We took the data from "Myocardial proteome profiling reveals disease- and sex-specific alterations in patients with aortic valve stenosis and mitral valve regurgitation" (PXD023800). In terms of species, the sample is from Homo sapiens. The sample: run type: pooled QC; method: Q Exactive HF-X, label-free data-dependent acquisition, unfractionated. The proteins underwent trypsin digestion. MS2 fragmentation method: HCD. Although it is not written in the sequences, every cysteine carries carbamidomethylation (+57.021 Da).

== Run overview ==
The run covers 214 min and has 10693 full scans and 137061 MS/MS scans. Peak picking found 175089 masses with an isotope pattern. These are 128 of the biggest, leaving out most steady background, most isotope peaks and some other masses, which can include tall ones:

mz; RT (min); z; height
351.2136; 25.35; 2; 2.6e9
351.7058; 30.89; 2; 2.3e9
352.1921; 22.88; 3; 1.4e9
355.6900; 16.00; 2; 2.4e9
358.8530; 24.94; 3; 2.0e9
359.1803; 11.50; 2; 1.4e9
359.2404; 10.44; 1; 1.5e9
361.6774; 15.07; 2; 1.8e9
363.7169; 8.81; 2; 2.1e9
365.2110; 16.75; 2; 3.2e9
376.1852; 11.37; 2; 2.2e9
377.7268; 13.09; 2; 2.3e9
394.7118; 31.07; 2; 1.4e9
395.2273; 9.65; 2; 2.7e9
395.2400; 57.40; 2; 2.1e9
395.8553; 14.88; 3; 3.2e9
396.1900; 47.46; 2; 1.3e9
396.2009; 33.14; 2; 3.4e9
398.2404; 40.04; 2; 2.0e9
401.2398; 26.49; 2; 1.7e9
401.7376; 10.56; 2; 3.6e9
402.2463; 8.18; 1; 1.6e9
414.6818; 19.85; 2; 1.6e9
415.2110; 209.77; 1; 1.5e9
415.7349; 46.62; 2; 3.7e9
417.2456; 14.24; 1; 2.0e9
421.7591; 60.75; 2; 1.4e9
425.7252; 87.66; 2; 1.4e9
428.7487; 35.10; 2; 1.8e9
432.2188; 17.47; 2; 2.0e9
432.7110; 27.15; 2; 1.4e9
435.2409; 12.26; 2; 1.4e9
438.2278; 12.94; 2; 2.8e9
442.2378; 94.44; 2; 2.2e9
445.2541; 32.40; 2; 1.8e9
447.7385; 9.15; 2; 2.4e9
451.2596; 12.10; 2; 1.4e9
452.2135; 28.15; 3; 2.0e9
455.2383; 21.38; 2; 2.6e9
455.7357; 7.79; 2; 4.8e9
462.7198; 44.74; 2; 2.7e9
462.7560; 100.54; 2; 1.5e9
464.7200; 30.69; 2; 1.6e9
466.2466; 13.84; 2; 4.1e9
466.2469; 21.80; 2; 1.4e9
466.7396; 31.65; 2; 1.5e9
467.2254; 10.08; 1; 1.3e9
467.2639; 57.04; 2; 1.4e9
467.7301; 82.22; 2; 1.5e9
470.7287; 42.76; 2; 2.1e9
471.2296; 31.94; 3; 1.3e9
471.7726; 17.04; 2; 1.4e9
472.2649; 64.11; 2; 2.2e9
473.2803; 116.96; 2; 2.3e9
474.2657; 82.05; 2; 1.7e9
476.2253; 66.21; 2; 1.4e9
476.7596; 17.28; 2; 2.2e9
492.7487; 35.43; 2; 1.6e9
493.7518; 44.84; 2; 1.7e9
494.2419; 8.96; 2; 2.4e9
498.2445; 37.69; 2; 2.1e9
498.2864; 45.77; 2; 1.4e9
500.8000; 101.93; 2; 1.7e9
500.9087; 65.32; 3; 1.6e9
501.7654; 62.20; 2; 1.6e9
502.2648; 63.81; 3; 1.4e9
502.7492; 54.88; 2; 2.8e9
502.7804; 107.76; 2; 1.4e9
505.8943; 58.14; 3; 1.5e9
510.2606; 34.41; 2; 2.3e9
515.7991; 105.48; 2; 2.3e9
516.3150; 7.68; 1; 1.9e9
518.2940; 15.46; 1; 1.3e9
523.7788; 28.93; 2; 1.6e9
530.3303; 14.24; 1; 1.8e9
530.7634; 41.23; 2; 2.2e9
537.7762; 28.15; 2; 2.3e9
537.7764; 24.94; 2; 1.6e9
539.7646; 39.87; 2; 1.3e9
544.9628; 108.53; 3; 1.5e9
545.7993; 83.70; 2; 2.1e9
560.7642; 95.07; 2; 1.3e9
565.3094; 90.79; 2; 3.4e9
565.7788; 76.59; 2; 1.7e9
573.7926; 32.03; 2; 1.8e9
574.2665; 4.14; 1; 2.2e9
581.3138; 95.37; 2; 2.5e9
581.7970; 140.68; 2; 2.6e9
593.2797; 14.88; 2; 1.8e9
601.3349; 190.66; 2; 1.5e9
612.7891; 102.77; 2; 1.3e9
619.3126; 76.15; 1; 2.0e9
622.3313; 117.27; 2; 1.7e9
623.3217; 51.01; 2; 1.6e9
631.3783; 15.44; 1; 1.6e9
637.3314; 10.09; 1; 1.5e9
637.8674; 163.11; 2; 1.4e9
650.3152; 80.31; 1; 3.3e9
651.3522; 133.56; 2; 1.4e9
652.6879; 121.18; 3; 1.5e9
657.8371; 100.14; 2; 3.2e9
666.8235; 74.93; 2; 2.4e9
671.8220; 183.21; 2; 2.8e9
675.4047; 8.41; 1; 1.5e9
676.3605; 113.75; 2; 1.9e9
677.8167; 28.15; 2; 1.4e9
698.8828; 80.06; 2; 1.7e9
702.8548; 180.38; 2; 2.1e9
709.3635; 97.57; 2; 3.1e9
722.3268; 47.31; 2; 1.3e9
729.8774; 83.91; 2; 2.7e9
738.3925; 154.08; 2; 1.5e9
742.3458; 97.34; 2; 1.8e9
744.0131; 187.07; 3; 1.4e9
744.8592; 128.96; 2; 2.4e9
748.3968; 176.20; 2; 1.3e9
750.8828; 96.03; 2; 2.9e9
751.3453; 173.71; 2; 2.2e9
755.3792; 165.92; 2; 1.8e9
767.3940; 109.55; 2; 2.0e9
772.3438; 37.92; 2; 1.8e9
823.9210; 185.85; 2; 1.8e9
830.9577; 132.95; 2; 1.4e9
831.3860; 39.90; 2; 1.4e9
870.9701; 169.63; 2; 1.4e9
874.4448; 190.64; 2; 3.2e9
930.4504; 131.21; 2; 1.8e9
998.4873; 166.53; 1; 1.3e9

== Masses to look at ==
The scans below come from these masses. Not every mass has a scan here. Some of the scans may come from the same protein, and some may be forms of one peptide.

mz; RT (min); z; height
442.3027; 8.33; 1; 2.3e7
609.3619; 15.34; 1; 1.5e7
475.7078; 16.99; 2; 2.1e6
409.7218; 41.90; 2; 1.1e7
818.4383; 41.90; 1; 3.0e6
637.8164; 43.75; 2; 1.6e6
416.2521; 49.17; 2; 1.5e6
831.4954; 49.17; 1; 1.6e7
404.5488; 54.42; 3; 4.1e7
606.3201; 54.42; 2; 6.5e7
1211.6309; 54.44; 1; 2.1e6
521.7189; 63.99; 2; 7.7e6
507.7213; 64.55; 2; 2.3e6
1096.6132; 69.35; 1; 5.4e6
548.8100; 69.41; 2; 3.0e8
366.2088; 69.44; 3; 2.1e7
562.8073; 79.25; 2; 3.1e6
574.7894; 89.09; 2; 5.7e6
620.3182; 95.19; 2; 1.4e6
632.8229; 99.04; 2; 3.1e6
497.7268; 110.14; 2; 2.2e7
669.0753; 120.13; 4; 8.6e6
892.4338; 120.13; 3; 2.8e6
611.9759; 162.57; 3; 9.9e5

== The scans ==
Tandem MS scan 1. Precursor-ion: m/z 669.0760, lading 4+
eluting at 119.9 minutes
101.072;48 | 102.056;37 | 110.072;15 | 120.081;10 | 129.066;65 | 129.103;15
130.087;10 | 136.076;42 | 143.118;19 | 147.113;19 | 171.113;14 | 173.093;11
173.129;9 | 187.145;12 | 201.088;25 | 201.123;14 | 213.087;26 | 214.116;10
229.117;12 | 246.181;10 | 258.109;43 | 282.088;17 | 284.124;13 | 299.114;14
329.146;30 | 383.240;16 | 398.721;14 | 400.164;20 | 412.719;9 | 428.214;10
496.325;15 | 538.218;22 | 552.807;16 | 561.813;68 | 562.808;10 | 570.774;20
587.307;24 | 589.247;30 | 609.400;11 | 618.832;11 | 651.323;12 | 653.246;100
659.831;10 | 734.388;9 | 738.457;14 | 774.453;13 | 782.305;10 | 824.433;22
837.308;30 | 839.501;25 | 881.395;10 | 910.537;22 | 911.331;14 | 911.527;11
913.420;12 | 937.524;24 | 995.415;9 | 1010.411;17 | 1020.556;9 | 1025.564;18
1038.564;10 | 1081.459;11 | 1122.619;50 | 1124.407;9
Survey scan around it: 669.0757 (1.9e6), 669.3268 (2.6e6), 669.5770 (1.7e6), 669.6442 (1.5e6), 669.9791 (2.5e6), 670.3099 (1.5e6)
Annotation: 147.113 (y1 +K); 246.181 (y2 +V); 383.240 (y3 +H); 496.325 (y4 +L); 738.457 (y6 +EI); 839.501 (y7 +T); 910.537 (y8 +A); 1025.564 (y9 +D); 1122.619 (y10 +P); 561.813 (y10++); 618.832 (y11++ +N); 129.066 (b2 +GA); 258.109 (b3 +E); 329.146 (b4 +A); 428.214 (b5 +V); 129.103 (y1-H2O); 130.087 (y1-NH3); 552.807 (y10-H2O++); 101.072 (a2); 284.124 (internal PDA); 102.056 (Imm-E); 110.072 (Imm-H)
Best match: GAEAVEAGDHQSGEVNPDATEILHVK
Assignment confidence: 0.99

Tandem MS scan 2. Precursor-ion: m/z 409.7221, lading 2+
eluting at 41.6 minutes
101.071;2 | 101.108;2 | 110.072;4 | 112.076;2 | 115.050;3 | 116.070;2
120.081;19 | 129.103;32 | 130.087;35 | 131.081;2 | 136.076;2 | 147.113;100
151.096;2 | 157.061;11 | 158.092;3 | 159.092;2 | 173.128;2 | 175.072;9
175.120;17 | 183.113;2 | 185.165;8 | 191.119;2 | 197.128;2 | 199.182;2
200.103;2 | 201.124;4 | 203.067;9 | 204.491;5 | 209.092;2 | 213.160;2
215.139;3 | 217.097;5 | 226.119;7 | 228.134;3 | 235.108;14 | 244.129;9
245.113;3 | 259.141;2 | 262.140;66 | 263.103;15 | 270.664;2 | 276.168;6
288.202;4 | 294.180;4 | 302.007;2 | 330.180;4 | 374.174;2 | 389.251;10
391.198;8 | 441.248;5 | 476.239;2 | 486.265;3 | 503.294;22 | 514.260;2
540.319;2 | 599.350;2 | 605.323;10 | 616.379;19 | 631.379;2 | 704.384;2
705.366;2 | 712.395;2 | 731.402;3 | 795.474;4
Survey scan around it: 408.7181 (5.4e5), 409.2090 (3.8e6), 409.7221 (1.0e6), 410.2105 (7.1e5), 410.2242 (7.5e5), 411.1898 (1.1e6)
Annotation: 175.120 (y1 +R); 276.168 (y2 +T); 389.251 (y3 +L); 503.294 (y4 +N); 616.379 (y5 +L); 731.402 (y6 +D); 203.067 (b2 +SD); 158.092 (y1-NH3); 259.141 (y2-NH3); 486.265 (y4-NH3); 599.350 (y5-NH3); 175.072 (a2)
Best match: SDLNLTR
Assignment confidence: 0.99

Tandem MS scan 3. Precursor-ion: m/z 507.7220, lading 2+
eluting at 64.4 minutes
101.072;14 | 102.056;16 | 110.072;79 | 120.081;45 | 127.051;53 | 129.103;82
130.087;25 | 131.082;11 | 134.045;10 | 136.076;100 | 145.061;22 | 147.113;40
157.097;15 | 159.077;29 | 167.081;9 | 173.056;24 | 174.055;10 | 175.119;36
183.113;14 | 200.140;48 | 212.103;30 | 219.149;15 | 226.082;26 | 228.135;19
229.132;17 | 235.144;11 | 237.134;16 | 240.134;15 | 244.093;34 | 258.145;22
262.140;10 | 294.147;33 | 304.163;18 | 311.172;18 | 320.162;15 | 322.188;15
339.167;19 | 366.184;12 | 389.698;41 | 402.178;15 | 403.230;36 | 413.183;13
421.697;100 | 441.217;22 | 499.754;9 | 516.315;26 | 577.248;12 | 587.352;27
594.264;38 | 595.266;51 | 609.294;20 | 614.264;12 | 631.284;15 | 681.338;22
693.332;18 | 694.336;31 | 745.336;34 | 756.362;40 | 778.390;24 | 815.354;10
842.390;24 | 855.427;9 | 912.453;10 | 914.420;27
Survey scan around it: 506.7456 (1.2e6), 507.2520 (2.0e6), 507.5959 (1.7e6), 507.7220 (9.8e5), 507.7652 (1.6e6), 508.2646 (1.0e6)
Annotation: 147.113 (y1 +K); 294.147 (y2 +M[Oxidation]); 441.217 (y3 +F); 631.284 (y4 +W[Trp->Kynurenin]); 745.336 (y5 +N); 842.390 (y6 +P); 421.697 (y6++); 173.056 (b2 +GD); 129.103 (y1-H2O); 130.087 (y1-NH3); 614.264 (y4-NH3); 681.338 (y5-CH4SO); 778.390 (y6-CH4SO); 389.698 (y6-CH4SO++); 413.183 (y6-NH3++); 145.061 (a2); 402.178 (internal PNW[Trp->Kynurenin]); 120.081 (Imm-F)
Best match: GDPNW[Trp->Kynurenin]FM[Oxidation]K
Assignment confidence: 0.90

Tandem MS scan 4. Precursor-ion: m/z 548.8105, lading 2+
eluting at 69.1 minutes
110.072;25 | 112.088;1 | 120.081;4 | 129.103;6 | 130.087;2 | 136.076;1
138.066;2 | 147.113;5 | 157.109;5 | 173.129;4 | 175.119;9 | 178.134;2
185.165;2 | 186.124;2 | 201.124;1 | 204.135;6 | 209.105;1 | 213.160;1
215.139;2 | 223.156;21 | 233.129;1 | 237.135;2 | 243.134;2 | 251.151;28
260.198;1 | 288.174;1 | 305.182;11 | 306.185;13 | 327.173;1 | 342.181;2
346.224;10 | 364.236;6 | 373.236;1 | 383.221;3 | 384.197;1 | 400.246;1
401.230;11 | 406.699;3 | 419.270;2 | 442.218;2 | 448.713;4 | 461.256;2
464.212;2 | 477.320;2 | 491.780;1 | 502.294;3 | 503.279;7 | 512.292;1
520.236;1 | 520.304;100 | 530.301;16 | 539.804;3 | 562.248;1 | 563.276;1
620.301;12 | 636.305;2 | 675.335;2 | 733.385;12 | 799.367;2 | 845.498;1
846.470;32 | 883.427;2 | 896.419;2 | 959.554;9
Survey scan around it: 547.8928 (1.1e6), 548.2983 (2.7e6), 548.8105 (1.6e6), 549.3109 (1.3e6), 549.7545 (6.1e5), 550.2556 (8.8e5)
Annotation: 175.119 (y1 +R); 464.212 (y4 +SSD); 563.276 (y5 +V); 620.301 (y6 +G); 733.385 (y7 +I); 846.470 (y8 +L); 959.554 (y9 +L); 251.151 (b2 +HL); 364.236 (b3 +L); 477.320 (b4 +I); 157.109 (y1-H2O); 346.224 (b3-H2O); 223.156 (a2); 539.804 (parent-H2O++); 110.072 (Imm-H); 112.088 (Imm-R-NH3)
Best match: HLLIGVSSDR
Assignment confidence: 0.99

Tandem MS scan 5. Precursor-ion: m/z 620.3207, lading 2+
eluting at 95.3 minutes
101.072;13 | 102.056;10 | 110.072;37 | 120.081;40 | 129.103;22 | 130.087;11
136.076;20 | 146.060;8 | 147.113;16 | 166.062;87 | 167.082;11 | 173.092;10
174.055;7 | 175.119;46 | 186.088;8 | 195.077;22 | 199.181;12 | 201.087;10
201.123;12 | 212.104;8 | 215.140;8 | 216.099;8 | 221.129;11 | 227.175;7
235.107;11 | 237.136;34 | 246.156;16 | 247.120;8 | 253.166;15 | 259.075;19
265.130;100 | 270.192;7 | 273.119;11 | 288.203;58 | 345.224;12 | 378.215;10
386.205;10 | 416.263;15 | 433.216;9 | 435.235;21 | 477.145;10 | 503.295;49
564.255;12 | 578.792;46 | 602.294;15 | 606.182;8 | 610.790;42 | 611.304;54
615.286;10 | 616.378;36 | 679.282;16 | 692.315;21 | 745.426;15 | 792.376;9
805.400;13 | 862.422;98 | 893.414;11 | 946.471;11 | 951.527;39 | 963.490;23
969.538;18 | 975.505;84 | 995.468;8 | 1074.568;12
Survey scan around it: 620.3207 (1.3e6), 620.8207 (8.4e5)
Annotation: 175.119 (y1 +R); 433.216 (y4 +GSN); 564.255 (y5 +M); 692.315 (y6 +Q); 805.400 (y7 +L); 862.422 (y8 +G); 975.505 (y9 +I); 1074.568 (y10 +V); 166.062 (b1 +[Formyl]-H); 265.130 (b2 +V); 378.215 (b3 +I); 435.235 (b4 +G); 247.120 (b2-H2O); 237.136 (a2); 101.072 (Imm-Q); 110.072 (Imm-H)
Best match: [Formyl]-HVIGLQMGSNR
Assignment confidence: 0.85
Not ruled out: something else (prob. 0.15)

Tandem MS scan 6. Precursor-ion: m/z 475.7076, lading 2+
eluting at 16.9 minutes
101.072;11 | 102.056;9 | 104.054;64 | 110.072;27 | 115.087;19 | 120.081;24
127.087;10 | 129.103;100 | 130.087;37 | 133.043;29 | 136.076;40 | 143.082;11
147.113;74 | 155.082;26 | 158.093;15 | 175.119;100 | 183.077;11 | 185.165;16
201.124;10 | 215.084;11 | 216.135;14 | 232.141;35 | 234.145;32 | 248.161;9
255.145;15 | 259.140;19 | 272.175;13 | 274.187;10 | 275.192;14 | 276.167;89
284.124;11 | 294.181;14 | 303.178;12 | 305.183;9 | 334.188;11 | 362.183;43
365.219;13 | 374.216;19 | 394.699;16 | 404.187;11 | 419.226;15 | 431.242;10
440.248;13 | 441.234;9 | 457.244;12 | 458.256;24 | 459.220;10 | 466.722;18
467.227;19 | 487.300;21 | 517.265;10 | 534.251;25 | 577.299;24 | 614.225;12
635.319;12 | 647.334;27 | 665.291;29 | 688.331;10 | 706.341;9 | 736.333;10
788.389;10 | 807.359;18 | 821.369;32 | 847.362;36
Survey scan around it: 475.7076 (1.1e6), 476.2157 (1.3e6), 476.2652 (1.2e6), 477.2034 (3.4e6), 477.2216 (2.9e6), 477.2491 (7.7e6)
Annotation: 147.113 (y1 +K); 234.145 (y2 +S); 305.183 (y3 +A); 419.226 (y4 +N); 534.251 (y5 +D); 665.291 (y6 +M); 736.333 (y7 +A); 215.084 (b2 +MT[Dehydrated]); 129.103 (y1-H2O); 130.087 (y1-NH3); 216.135 (y2-H2O); 104.054 (Imm-M)
Best match: MT[Dehydrated]AMDNASK
Assignment confidence: 0.90

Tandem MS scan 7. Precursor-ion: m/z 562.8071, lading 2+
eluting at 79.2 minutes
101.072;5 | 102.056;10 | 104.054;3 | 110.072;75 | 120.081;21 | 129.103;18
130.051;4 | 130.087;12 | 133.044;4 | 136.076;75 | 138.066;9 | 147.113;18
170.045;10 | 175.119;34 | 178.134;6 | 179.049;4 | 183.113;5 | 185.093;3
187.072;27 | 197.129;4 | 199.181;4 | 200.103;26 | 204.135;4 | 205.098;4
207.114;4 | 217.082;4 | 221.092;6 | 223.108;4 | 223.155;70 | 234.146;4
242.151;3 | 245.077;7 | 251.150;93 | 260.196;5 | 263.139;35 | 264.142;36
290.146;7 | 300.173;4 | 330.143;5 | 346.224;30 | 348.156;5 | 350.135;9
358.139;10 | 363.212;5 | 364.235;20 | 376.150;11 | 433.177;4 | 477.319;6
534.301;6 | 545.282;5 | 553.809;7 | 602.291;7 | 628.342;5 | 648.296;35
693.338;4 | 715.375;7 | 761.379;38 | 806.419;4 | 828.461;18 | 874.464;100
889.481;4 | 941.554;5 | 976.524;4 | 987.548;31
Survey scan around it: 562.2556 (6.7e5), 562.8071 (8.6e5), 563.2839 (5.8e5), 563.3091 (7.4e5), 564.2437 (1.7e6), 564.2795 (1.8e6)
Annotation: 175.119 (y1 +R); 290.146 (y2 +D); 648.296 (y6); 761.379 (y7 +I); 874.464 (y8 +L); 987.548 (y9 +L); 251.150 (b2 +HL); 364.235 (b3 +L); 477.319 (b4 +I); 346.224 (b3-H2O); 223.155 (a2); 110.072 (Imm-H)
Best match: HLLIGVS[Formyl]SDR
Assignment confidence: 0.45
Not ruled out: HLLIGVSS[Formyl]DR (prob. 0.45); something else (prob. 0.10)

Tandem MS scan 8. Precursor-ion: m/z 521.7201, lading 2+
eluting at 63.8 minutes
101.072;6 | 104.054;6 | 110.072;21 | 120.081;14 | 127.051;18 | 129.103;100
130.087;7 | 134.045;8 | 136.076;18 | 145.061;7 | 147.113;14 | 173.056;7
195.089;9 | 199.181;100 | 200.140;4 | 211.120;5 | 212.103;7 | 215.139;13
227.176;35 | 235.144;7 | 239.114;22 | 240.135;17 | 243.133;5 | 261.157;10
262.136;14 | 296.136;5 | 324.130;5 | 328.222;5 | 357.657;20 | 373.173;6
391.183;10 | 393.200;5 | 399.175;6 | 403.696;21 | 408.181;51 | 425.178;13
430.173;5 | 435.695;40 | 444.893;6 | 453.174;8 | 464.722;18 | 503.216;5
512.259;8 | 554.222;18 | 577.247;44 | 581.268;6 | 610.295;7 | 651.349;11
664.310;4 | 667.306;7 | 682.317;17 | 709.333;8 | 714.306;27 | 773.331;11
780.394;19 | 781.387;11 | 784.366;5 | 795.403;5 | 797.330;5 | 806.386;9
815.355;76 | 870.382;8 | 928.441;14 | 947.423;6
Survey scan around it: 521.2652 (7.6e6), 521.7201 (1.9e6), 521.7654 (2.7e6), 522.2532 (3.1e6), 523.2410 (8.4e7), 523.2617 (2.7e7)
Annotation: 147.113 (y1 +K); 773.331 (y5); 870.382 (y6 +P); 435.695 (y6++); 173.056 (b2 +GD); 129.103 (y1-H2O); 130.087 (y1-NH3); 709.333 (y5-CH4SO); 806.386 (y6-CH4SO); 403.696 (y6-CH4SO++); 145.061 (a2); 104.054 (Imm-M); 120.081 (Imm-F)
Best match: GDPNW[Dioxidation]FM[Oxidation]K
Assignment confidence: 0.35
Not ruled out: something else (prob. 0.65)

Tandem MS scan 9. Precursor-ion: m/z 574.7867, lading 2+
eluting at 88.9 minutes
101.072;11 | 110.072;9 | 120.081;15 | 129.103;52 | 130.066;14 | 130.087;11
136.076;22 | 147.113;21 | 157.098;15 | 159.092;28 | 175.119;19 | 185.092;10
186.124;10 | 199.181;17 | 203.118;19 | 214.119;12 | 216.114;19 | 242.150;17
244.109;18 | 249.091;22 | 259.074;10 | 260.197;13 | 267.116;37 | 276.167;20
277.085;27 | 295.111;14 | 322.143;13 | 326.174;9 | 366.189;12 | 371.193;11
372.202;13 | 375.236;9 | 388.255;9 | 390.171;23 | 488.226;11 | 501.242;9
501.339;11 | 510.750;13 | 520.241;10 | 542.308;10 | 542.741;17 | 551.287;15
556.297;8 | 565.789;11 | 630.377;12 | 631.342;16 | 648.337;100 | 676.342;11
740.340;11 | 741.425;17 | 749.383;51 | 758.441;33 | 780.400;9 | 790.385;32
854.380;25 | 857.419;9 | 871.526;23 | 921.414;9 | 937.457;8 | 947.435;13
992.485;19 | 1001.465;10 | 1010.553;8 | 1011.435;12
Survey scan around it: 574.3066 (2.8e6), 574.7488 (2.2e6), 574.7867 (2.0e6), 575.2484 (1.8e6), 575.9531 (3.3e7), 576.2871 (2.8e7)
Annotation: 147.113 (y1 +K); 551.287 (y5); 648.337 (y6 +P); 749.383 (y7 +T); 992.485 (y9 +GW); 157.098 (b2 +GV); 214.119 (b3 +G); 501.242 (b5 +WT); 130.087 (y1-NH3); 366.189 (y7-H2O++); 129.103 (a2); 186.124 (a3); 565.789 (parent-H2O++); 136.076 (Imm-Y); 159.092 (Imm-W)
Best match: GVGWTPPGSYK
Assignment confidence: 0.90
Probably co-isolated: M[Oxidation]ELQEIQLK (2+), giving 260.197 (y2); 277.085 (b2); 388.255 (y3); 390.171 (b3); 501.339 (y4); 758.441 (y6); 871.526 (y7)

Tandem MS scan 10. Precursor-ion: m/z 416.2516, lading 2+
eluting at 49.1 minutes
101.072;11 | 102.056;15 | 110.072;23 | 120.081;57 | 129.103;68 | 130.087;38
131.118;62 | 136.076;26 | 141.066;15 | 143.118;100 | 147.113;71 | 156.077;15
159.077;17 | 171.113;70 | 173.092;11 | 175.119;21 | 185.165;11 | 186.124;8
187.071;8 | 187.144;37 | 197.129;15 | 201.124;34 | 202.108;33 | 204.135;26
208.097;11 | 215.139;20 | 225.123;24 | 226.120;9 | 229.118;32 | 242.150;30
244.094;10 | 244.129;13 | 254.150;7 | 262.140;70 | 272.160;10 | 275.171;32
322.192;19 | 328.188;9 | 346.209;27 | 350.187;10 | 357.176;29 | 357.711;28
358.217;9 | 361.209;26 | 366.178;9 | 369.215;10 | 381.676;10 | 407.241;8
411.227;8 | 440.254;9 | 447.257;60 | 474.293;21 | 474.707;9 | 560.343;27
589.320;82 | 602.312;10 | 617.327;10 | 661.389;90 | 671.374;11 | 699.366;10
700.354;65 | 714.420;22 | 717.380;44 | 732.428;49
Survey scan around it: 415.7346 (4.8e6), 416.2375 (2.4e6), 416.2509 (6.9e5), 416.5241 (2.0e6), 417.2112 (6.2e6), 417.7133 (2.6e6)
Annotation: 147.113 (y1 +K); 204.135 (y2 +G); 275.171 (y3 +A); 346.209 (y4 +A); 447.257 (y5 +T); 560.343 (y6 +L); 661.389 (y7 +T); 732.428 (y8 +A); 171.113 (b2 +VA); 272.160 (b3 +T); 129.103 (y1-H2O); 130.087 (y1-NH3); 186.124 (y2-H2O); 322.192 (y7-H2O++); 714.420 (y8-H2O); 357.711 (y8-H2O++); 254.150 (b3-H2O); 143.118 (a2); 407.241 (parent-H2O++); 226.120 (internal TAA-H2O); 244.129 (internal TAA)
Best match: VATLTAAGK
Assignment confidence: 0.99

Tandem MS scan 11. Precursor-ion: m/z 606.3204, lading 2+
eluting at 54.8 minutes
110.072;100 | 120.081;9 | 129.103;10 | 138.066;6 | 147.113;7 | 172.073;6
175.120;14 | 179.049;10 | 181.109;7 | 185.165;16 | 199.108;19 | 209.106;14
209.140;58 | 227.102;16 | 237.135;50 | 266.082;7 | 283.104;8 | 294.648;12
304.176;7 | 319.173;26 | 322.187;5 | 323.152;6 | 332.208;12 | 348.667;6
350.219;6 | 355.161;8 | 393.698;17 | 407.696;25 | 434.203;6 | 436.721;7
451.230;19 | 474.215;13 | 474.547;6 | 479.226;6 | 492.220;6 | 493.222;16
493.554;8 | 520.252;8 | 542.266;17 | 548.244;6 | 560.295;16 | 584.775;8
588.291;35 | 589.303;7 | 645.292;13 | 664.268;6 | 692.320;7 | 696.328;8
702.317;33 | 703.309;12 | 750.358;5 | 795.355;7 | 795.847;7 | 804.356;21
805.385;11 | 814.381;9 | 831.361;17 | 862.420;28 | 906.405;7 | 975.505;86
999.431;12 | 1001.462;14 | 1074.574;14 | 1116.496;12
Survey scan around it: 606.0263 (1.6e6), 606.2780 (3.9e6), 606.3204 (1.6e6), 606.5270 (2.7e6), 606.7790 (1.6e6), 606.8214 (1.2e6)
Against scan 5, the neutral mass is about 28.00 Da lighter. Shared peaks include scan 5's y1, y6, y8, y9 and y10. Moved by the same mass: scan 5's b2 to 237.135, b3 to 350.219.
Annotation: 175.120 (y1 +R); 692.320 (y6); 862.420 (y8 +GL); 975.505 (y9 +I); 1074.574 (y10 +V); 237.135 (b2 +HV); 350.219 (b3 +I); 332.208 (b3-H2O); 209.140 (a2); 110.072 (Imm-H)
Best match: HVIGLQMGSNR
Assignment confidence: 0.99

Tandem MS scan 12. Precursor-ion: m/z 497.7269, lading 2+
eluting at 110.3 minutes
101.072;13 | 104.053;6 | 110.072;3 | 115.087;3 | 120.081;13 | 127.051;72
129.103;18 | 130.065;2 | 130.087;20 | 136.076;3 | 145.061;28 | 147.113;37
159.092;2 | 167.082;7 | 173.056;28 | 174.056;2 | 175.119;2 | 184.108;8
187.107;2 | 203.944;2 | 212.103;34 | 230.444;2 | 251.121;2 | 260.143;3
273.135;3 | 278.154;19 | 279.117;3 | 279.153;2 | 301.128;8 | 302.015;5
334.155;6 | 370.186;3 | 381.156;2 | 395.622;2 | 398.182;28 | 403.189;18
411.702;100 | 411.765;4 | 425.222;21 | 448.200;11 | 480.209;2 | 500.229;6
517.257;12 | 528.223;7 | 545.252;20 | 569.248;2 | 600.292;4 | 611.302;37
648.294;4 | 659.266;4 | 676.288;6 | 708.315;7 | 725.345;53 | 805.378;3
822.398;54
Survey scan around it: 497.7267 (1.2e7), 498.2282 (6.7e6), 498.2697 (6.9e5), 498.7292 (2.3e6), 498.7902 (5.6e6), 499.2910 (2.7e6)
Relative to scan 3, the neutral mass is about 19.99 Da lighter. Shared peaks include that scan's b2 and y1. Moved by the same mass, divided by the ion's charge: that scan's y4 to 611.302, y5 to 725.345, y6 to 822.398, y6++ to 411.702.
Annotation: 147.113 (y1 +K); 278.154 (y2 +M); 425.222 (y3 +F); 611.302 (y4 +W); 725.345 (y5 +N); 822.398 (y6 +P); 411.702 (y6++); 173.056 (b2 +GD); 129.103 (y1-H2O); 130.087 (y1-NH3); 260.143 (y2-H2O); 708.315 (y5-NH3); 805.378 (y6-NH3); 403.189 (y6-NH3++); 145.061 (a2); 184.108 (internal PN-CO); 212.103 (internal PN); 251.121 (internal FM-CO); 273.135 (internal NW-CO); 279.117 (internal FM); 301.128 (internal NW); 334.155 (internal WF); 398.182 (internal PNW); 448.200 (internal NWF); 545.252 (internal PNWF); 676.288 (internal PNWFM); 104.053 (Imm-M); 120.081 (Imm-F); 159.092 (Imm-W)
Best match: GDPNWFMK
Assignment confidence: 0.99

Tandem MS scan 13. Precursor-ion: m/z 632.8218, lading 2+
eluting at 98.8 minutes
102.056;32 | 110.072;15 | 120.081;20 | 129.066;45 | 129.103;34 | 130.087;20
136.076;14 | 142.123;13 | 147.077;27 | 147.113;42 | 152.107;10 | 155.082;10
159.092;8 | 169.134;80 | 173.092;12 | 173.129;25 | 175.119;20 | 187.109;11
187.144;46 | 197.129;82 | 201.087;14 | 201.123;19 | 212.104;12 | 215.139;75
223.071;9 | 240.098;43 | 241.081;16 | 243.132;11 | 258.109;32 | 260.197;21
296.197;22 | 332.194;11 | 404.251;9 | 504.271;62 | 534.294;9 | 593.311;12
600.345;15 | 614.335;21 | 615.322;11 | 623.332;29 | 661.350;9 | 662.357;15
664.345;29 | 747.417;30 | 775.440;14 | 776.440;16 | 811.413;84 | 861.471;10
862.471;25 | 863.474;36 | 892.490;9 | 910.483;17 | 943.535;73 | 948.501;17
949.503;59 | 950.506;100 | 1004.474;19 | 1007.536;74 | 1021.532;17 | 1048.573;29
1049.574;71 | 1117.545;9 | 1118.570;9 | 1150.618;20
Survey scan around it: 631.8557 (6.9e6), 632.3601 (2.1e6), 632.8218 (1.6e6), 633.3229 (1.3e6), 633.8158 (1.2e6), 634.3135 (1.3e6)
Annotation: 175.119 (y1 +R); 593.311 (y5); 664.345 (y6 +A); 811.413 (y7 +F); 910.483 (y8 +V); 1007.536 (y9 +P); 504.271 (y9++); 258.109 (b2 +EQ); 600.345 (y6-CH4SO); 747.417 (y7-CH4SO); 943.535 (y9-CH4SO); 1118.570 (y10-NH3); 240.098 (b2-H2O); 241.081 (b2-NH3); 102.056 (a1); 120.081 (Imm-F)
Best match: EQPVFAM[Oxidation]TGLR
Assignment confidence: 0.99
Probably co-isolated: LTVSSLQESGLK (2+), giving 147.113 (y1); 215.139 (b2); 260.197 (y2); 404.251 (y4); 661.350 (y6); 861.471 (y8); 948.501 (y9)

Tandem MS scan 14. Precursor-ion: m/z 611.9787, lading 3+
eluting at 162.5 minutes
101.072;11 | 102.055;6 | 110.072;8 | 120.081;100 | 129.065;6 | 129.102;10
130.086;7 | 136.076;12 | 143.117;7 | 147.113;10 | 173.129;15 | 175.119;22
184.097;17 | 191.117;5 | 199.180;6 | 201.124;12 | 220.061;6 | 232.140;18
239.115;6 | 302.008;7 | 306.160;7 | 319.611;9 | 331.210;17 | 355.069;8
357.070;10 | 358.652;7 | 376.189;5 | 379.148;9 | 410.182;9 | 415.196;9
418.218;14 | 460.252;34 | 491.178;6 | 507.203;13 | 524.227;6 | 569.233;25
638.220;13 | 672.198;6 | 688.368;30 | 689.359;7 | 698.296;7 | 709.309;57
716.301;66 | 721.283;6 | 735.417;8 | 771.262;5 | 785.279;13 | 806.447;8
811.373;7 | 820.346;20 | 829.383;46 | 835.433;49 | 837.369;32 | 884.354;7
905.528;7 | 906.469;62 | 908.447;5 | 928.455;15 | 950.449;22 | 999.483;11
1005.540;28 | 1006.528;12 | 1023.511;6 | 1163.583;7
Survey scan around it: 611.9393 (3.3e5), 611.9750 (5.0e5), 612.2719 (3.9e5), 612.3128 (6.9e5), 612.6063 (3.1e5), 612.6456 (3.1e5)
Annotation: 175.119 (y1 +R); 232.140 (y2 +G); 331.210 (y3 +V); 460.252 (y4 +E); 688.368 (y5 +K[Succinyl]); 835.433 (y6 +F); 418.218 (y6++); 906.469 (y7 +A); 1005.540 (y8 +V); 239.115 (b2 +TH); 569.233 (b5 +SDQ); 716.301 (b6 +F); 358.652 (b6++); 829.383 (b7 +L); 415.196 (b7++); 928.455 (b8 +V); 999.483 (b9 +A); 698.296 (b6-H2O); 811.373 (b7-H2O); 376.189 (internal FK[Succinyl]); 101.072 (Imm-Q); 102.055 (Imm-E); 110.072 (Imm-H); 120.081 (Imm-F)
Best match: THSDQFLVAFK[Succinyl]EVGR
Assignment confidence: 0.90

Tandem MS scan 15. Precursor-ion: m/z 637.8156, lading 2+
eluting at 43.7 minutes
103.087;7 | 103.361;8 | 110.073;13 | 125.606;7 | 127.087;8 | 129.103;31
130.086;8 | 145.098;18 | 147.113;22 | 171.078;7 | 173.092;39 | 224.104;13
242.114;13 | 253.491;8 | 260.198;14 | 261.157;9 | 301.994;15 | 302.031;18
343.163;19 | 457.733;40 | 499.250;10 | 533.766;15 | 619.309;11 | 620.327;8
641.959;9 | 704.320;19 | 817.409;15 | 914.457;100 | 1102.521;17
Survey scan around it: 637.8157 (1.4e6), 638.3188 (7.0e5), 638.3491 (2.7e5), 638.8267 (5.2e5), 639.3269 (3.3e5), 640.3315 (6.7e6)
Annotation: 147.113 (y1 +K); 261.157 (y2 +N); 704.320 (y7); 817.409 (y8 +L); 914.457 (y9 +P); 457.733 (y9++); 173.092 (b2 +AT); 129.103 (y1-H2O); 130.086 (y1-NH3); 499.250 (y10-H2O++); 242.114 (b3-H2O); 343.163 (b4-H2O); 145.098 (a2)
Best match: ATSTPLGDAAENK
Assignment confidence: 0.99

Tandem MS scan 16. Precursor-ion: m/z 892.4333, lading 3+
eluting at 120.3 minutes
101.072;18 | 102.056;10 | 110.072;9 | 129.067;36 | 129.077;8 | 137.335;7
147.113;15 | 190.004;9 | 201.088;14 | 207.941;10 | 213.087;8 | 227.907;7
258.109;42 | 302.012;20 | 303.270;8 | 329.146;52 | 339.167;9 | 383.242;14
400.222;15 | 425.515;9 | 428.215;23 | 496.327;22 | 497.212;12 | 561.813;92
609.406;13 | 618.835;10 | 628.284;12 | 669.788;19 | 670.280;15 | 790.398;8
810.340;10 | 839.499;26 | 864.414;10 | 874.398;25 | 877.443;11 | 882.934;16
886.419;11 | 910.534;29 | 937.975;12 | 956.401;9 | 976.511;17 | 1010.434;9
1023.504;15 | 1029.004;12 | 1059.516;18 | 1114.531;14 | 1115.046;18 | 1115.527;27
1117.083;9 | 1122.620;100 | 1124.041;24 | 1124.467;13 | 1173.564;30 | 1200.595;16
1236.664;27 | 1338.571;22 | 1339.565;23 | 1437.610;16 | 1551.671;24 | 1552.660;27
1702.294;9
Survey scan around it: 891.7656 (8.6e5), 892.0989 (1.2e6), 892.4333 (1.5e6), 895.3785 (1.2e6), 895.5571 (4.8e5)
Annotation: 147.113 (y1 +K); 383.242 (y3 +HV); 496.327 (y4 +L); 609.406 (y5 +I); 839.499 (y7 +TE); 910.534 (y8 +A); 1122.620 (y10 +PD); 561.813 (y10++); 1236.664 (y11 +N); 618.835 (y11++); 1023.504 (y19++); 129.067 (b2 +GA); 258.109 (b3 +E); 329.146 (b4 +A); 428.215 (b5 +V); 1338.571 (b14); 669.788 (b14++); 1437.610 (b15 +V); 1551.671 (b16 +N); 1114.531 (y21-H2O++); 101.072 (a2); 400.222 (a5); 201.088 (internal AE); 213.087 (internal PD); 102.056 (Imm-E); 110.072 (Imm-H); 1339.565 (b14 13C)
Best match: GAEAVEAGDHQSGEVNPDATEILHVK via the M+2 peak
Assignment confidence: 0.65
Not ruled out: GAEAVEAGDHQ[Deamidated]SGEVNPDATEILHVK via the M+1 peak (prob. 0.25); GAEAVEAGDHQSGEVN[Deamidated]PDATEILHVK via the M+1 peak (prob. 0.05)

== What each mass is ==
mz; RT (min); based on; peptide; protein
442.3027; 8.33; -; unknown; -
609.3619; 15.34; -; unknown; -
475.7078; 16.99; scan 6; MT[Dehydrated]AMDNASK; ATP5F1C
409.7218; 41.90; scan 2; SDLNLTR; NRAP
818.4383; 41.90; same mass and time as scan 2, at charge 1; SDLNLTR; NRAP
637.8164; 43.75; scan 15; ATSTPLGDAAENK; OXSM
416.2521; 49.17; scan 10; VATLTAAGK; ATP5F1C
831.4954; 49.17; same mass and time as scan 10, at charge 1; VATLTAAGK; ATP5F1C
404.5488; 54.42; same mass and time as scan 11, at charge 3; HVIGLQMGSNR; TAGLN
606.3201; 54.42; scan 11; HVIGLQMGSNR; TAGLN
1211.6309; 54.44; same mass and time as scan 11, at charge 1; HVIGLQMGSNR; TAGLN
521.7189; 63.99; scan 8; GDPNW[Dioxidation]FM[Oxidation]K (only a guess); TAGLN, if the peptide is right
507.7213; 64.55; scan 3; GDPNW[Trp->Kynurenin]FM[Oxidation]K; TAGLN
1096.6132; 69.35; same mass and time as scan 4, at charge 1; HLLIGVSSDR; ATP5F1C
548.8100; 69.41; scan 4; HLLIGVSSDR; ATP5F1C
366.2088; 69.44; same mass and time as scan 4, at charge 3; HLLIGVSSDR; ATP5F1C
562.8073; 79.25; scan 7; HLLIGVS[Formyl]SDR (site uncertain); ATP5F1C
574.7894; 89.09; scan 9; GVGWTPPGSYK; NRAP
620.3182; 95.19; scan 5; [Formyl]-HVIGLQMGSNR; TAGLN
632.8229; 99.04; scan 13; EQPVFAM[Oxidation]TGLR; AGK
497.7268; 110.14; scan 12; GDPNWFMK; TAGLN
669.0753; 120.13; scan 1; GAEAVEAGDHQSGEVNPDATEILHVK; NRAP
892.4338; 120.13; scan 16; GAEAVEAGDHQSGEVNPDATEILHVK via the M+2 peak (uncertain); NRAP
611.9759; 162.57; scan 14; THSDQFLVAFK[Succinyl]EVGR; ATP5F1C

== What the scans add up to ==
- Scans 1, 2, 9 and 16: 3 peptides of Nebulin-related-anchoring protein (NRAP, Q86VF7). These scans cover residues 1657-1674 and 1698-1723 of its 1730 residues.
- Scans 3, 5, 11 and 12: 2 peptides of Transgelin (TAGLN, Q01995). These scans cover residues 147-154 and 173-183 of its 201 residues. Scan 8 may belong here too.
- Scans 4, 6, 7, 10 and 14: 4 peptides of ATP synthase F(1) complex subunit gamma, mitochondrial (ATP5F1C, P36542). These scans cover residues 91-100, 118-126, 144-158 and 254-262 of its 298 residues.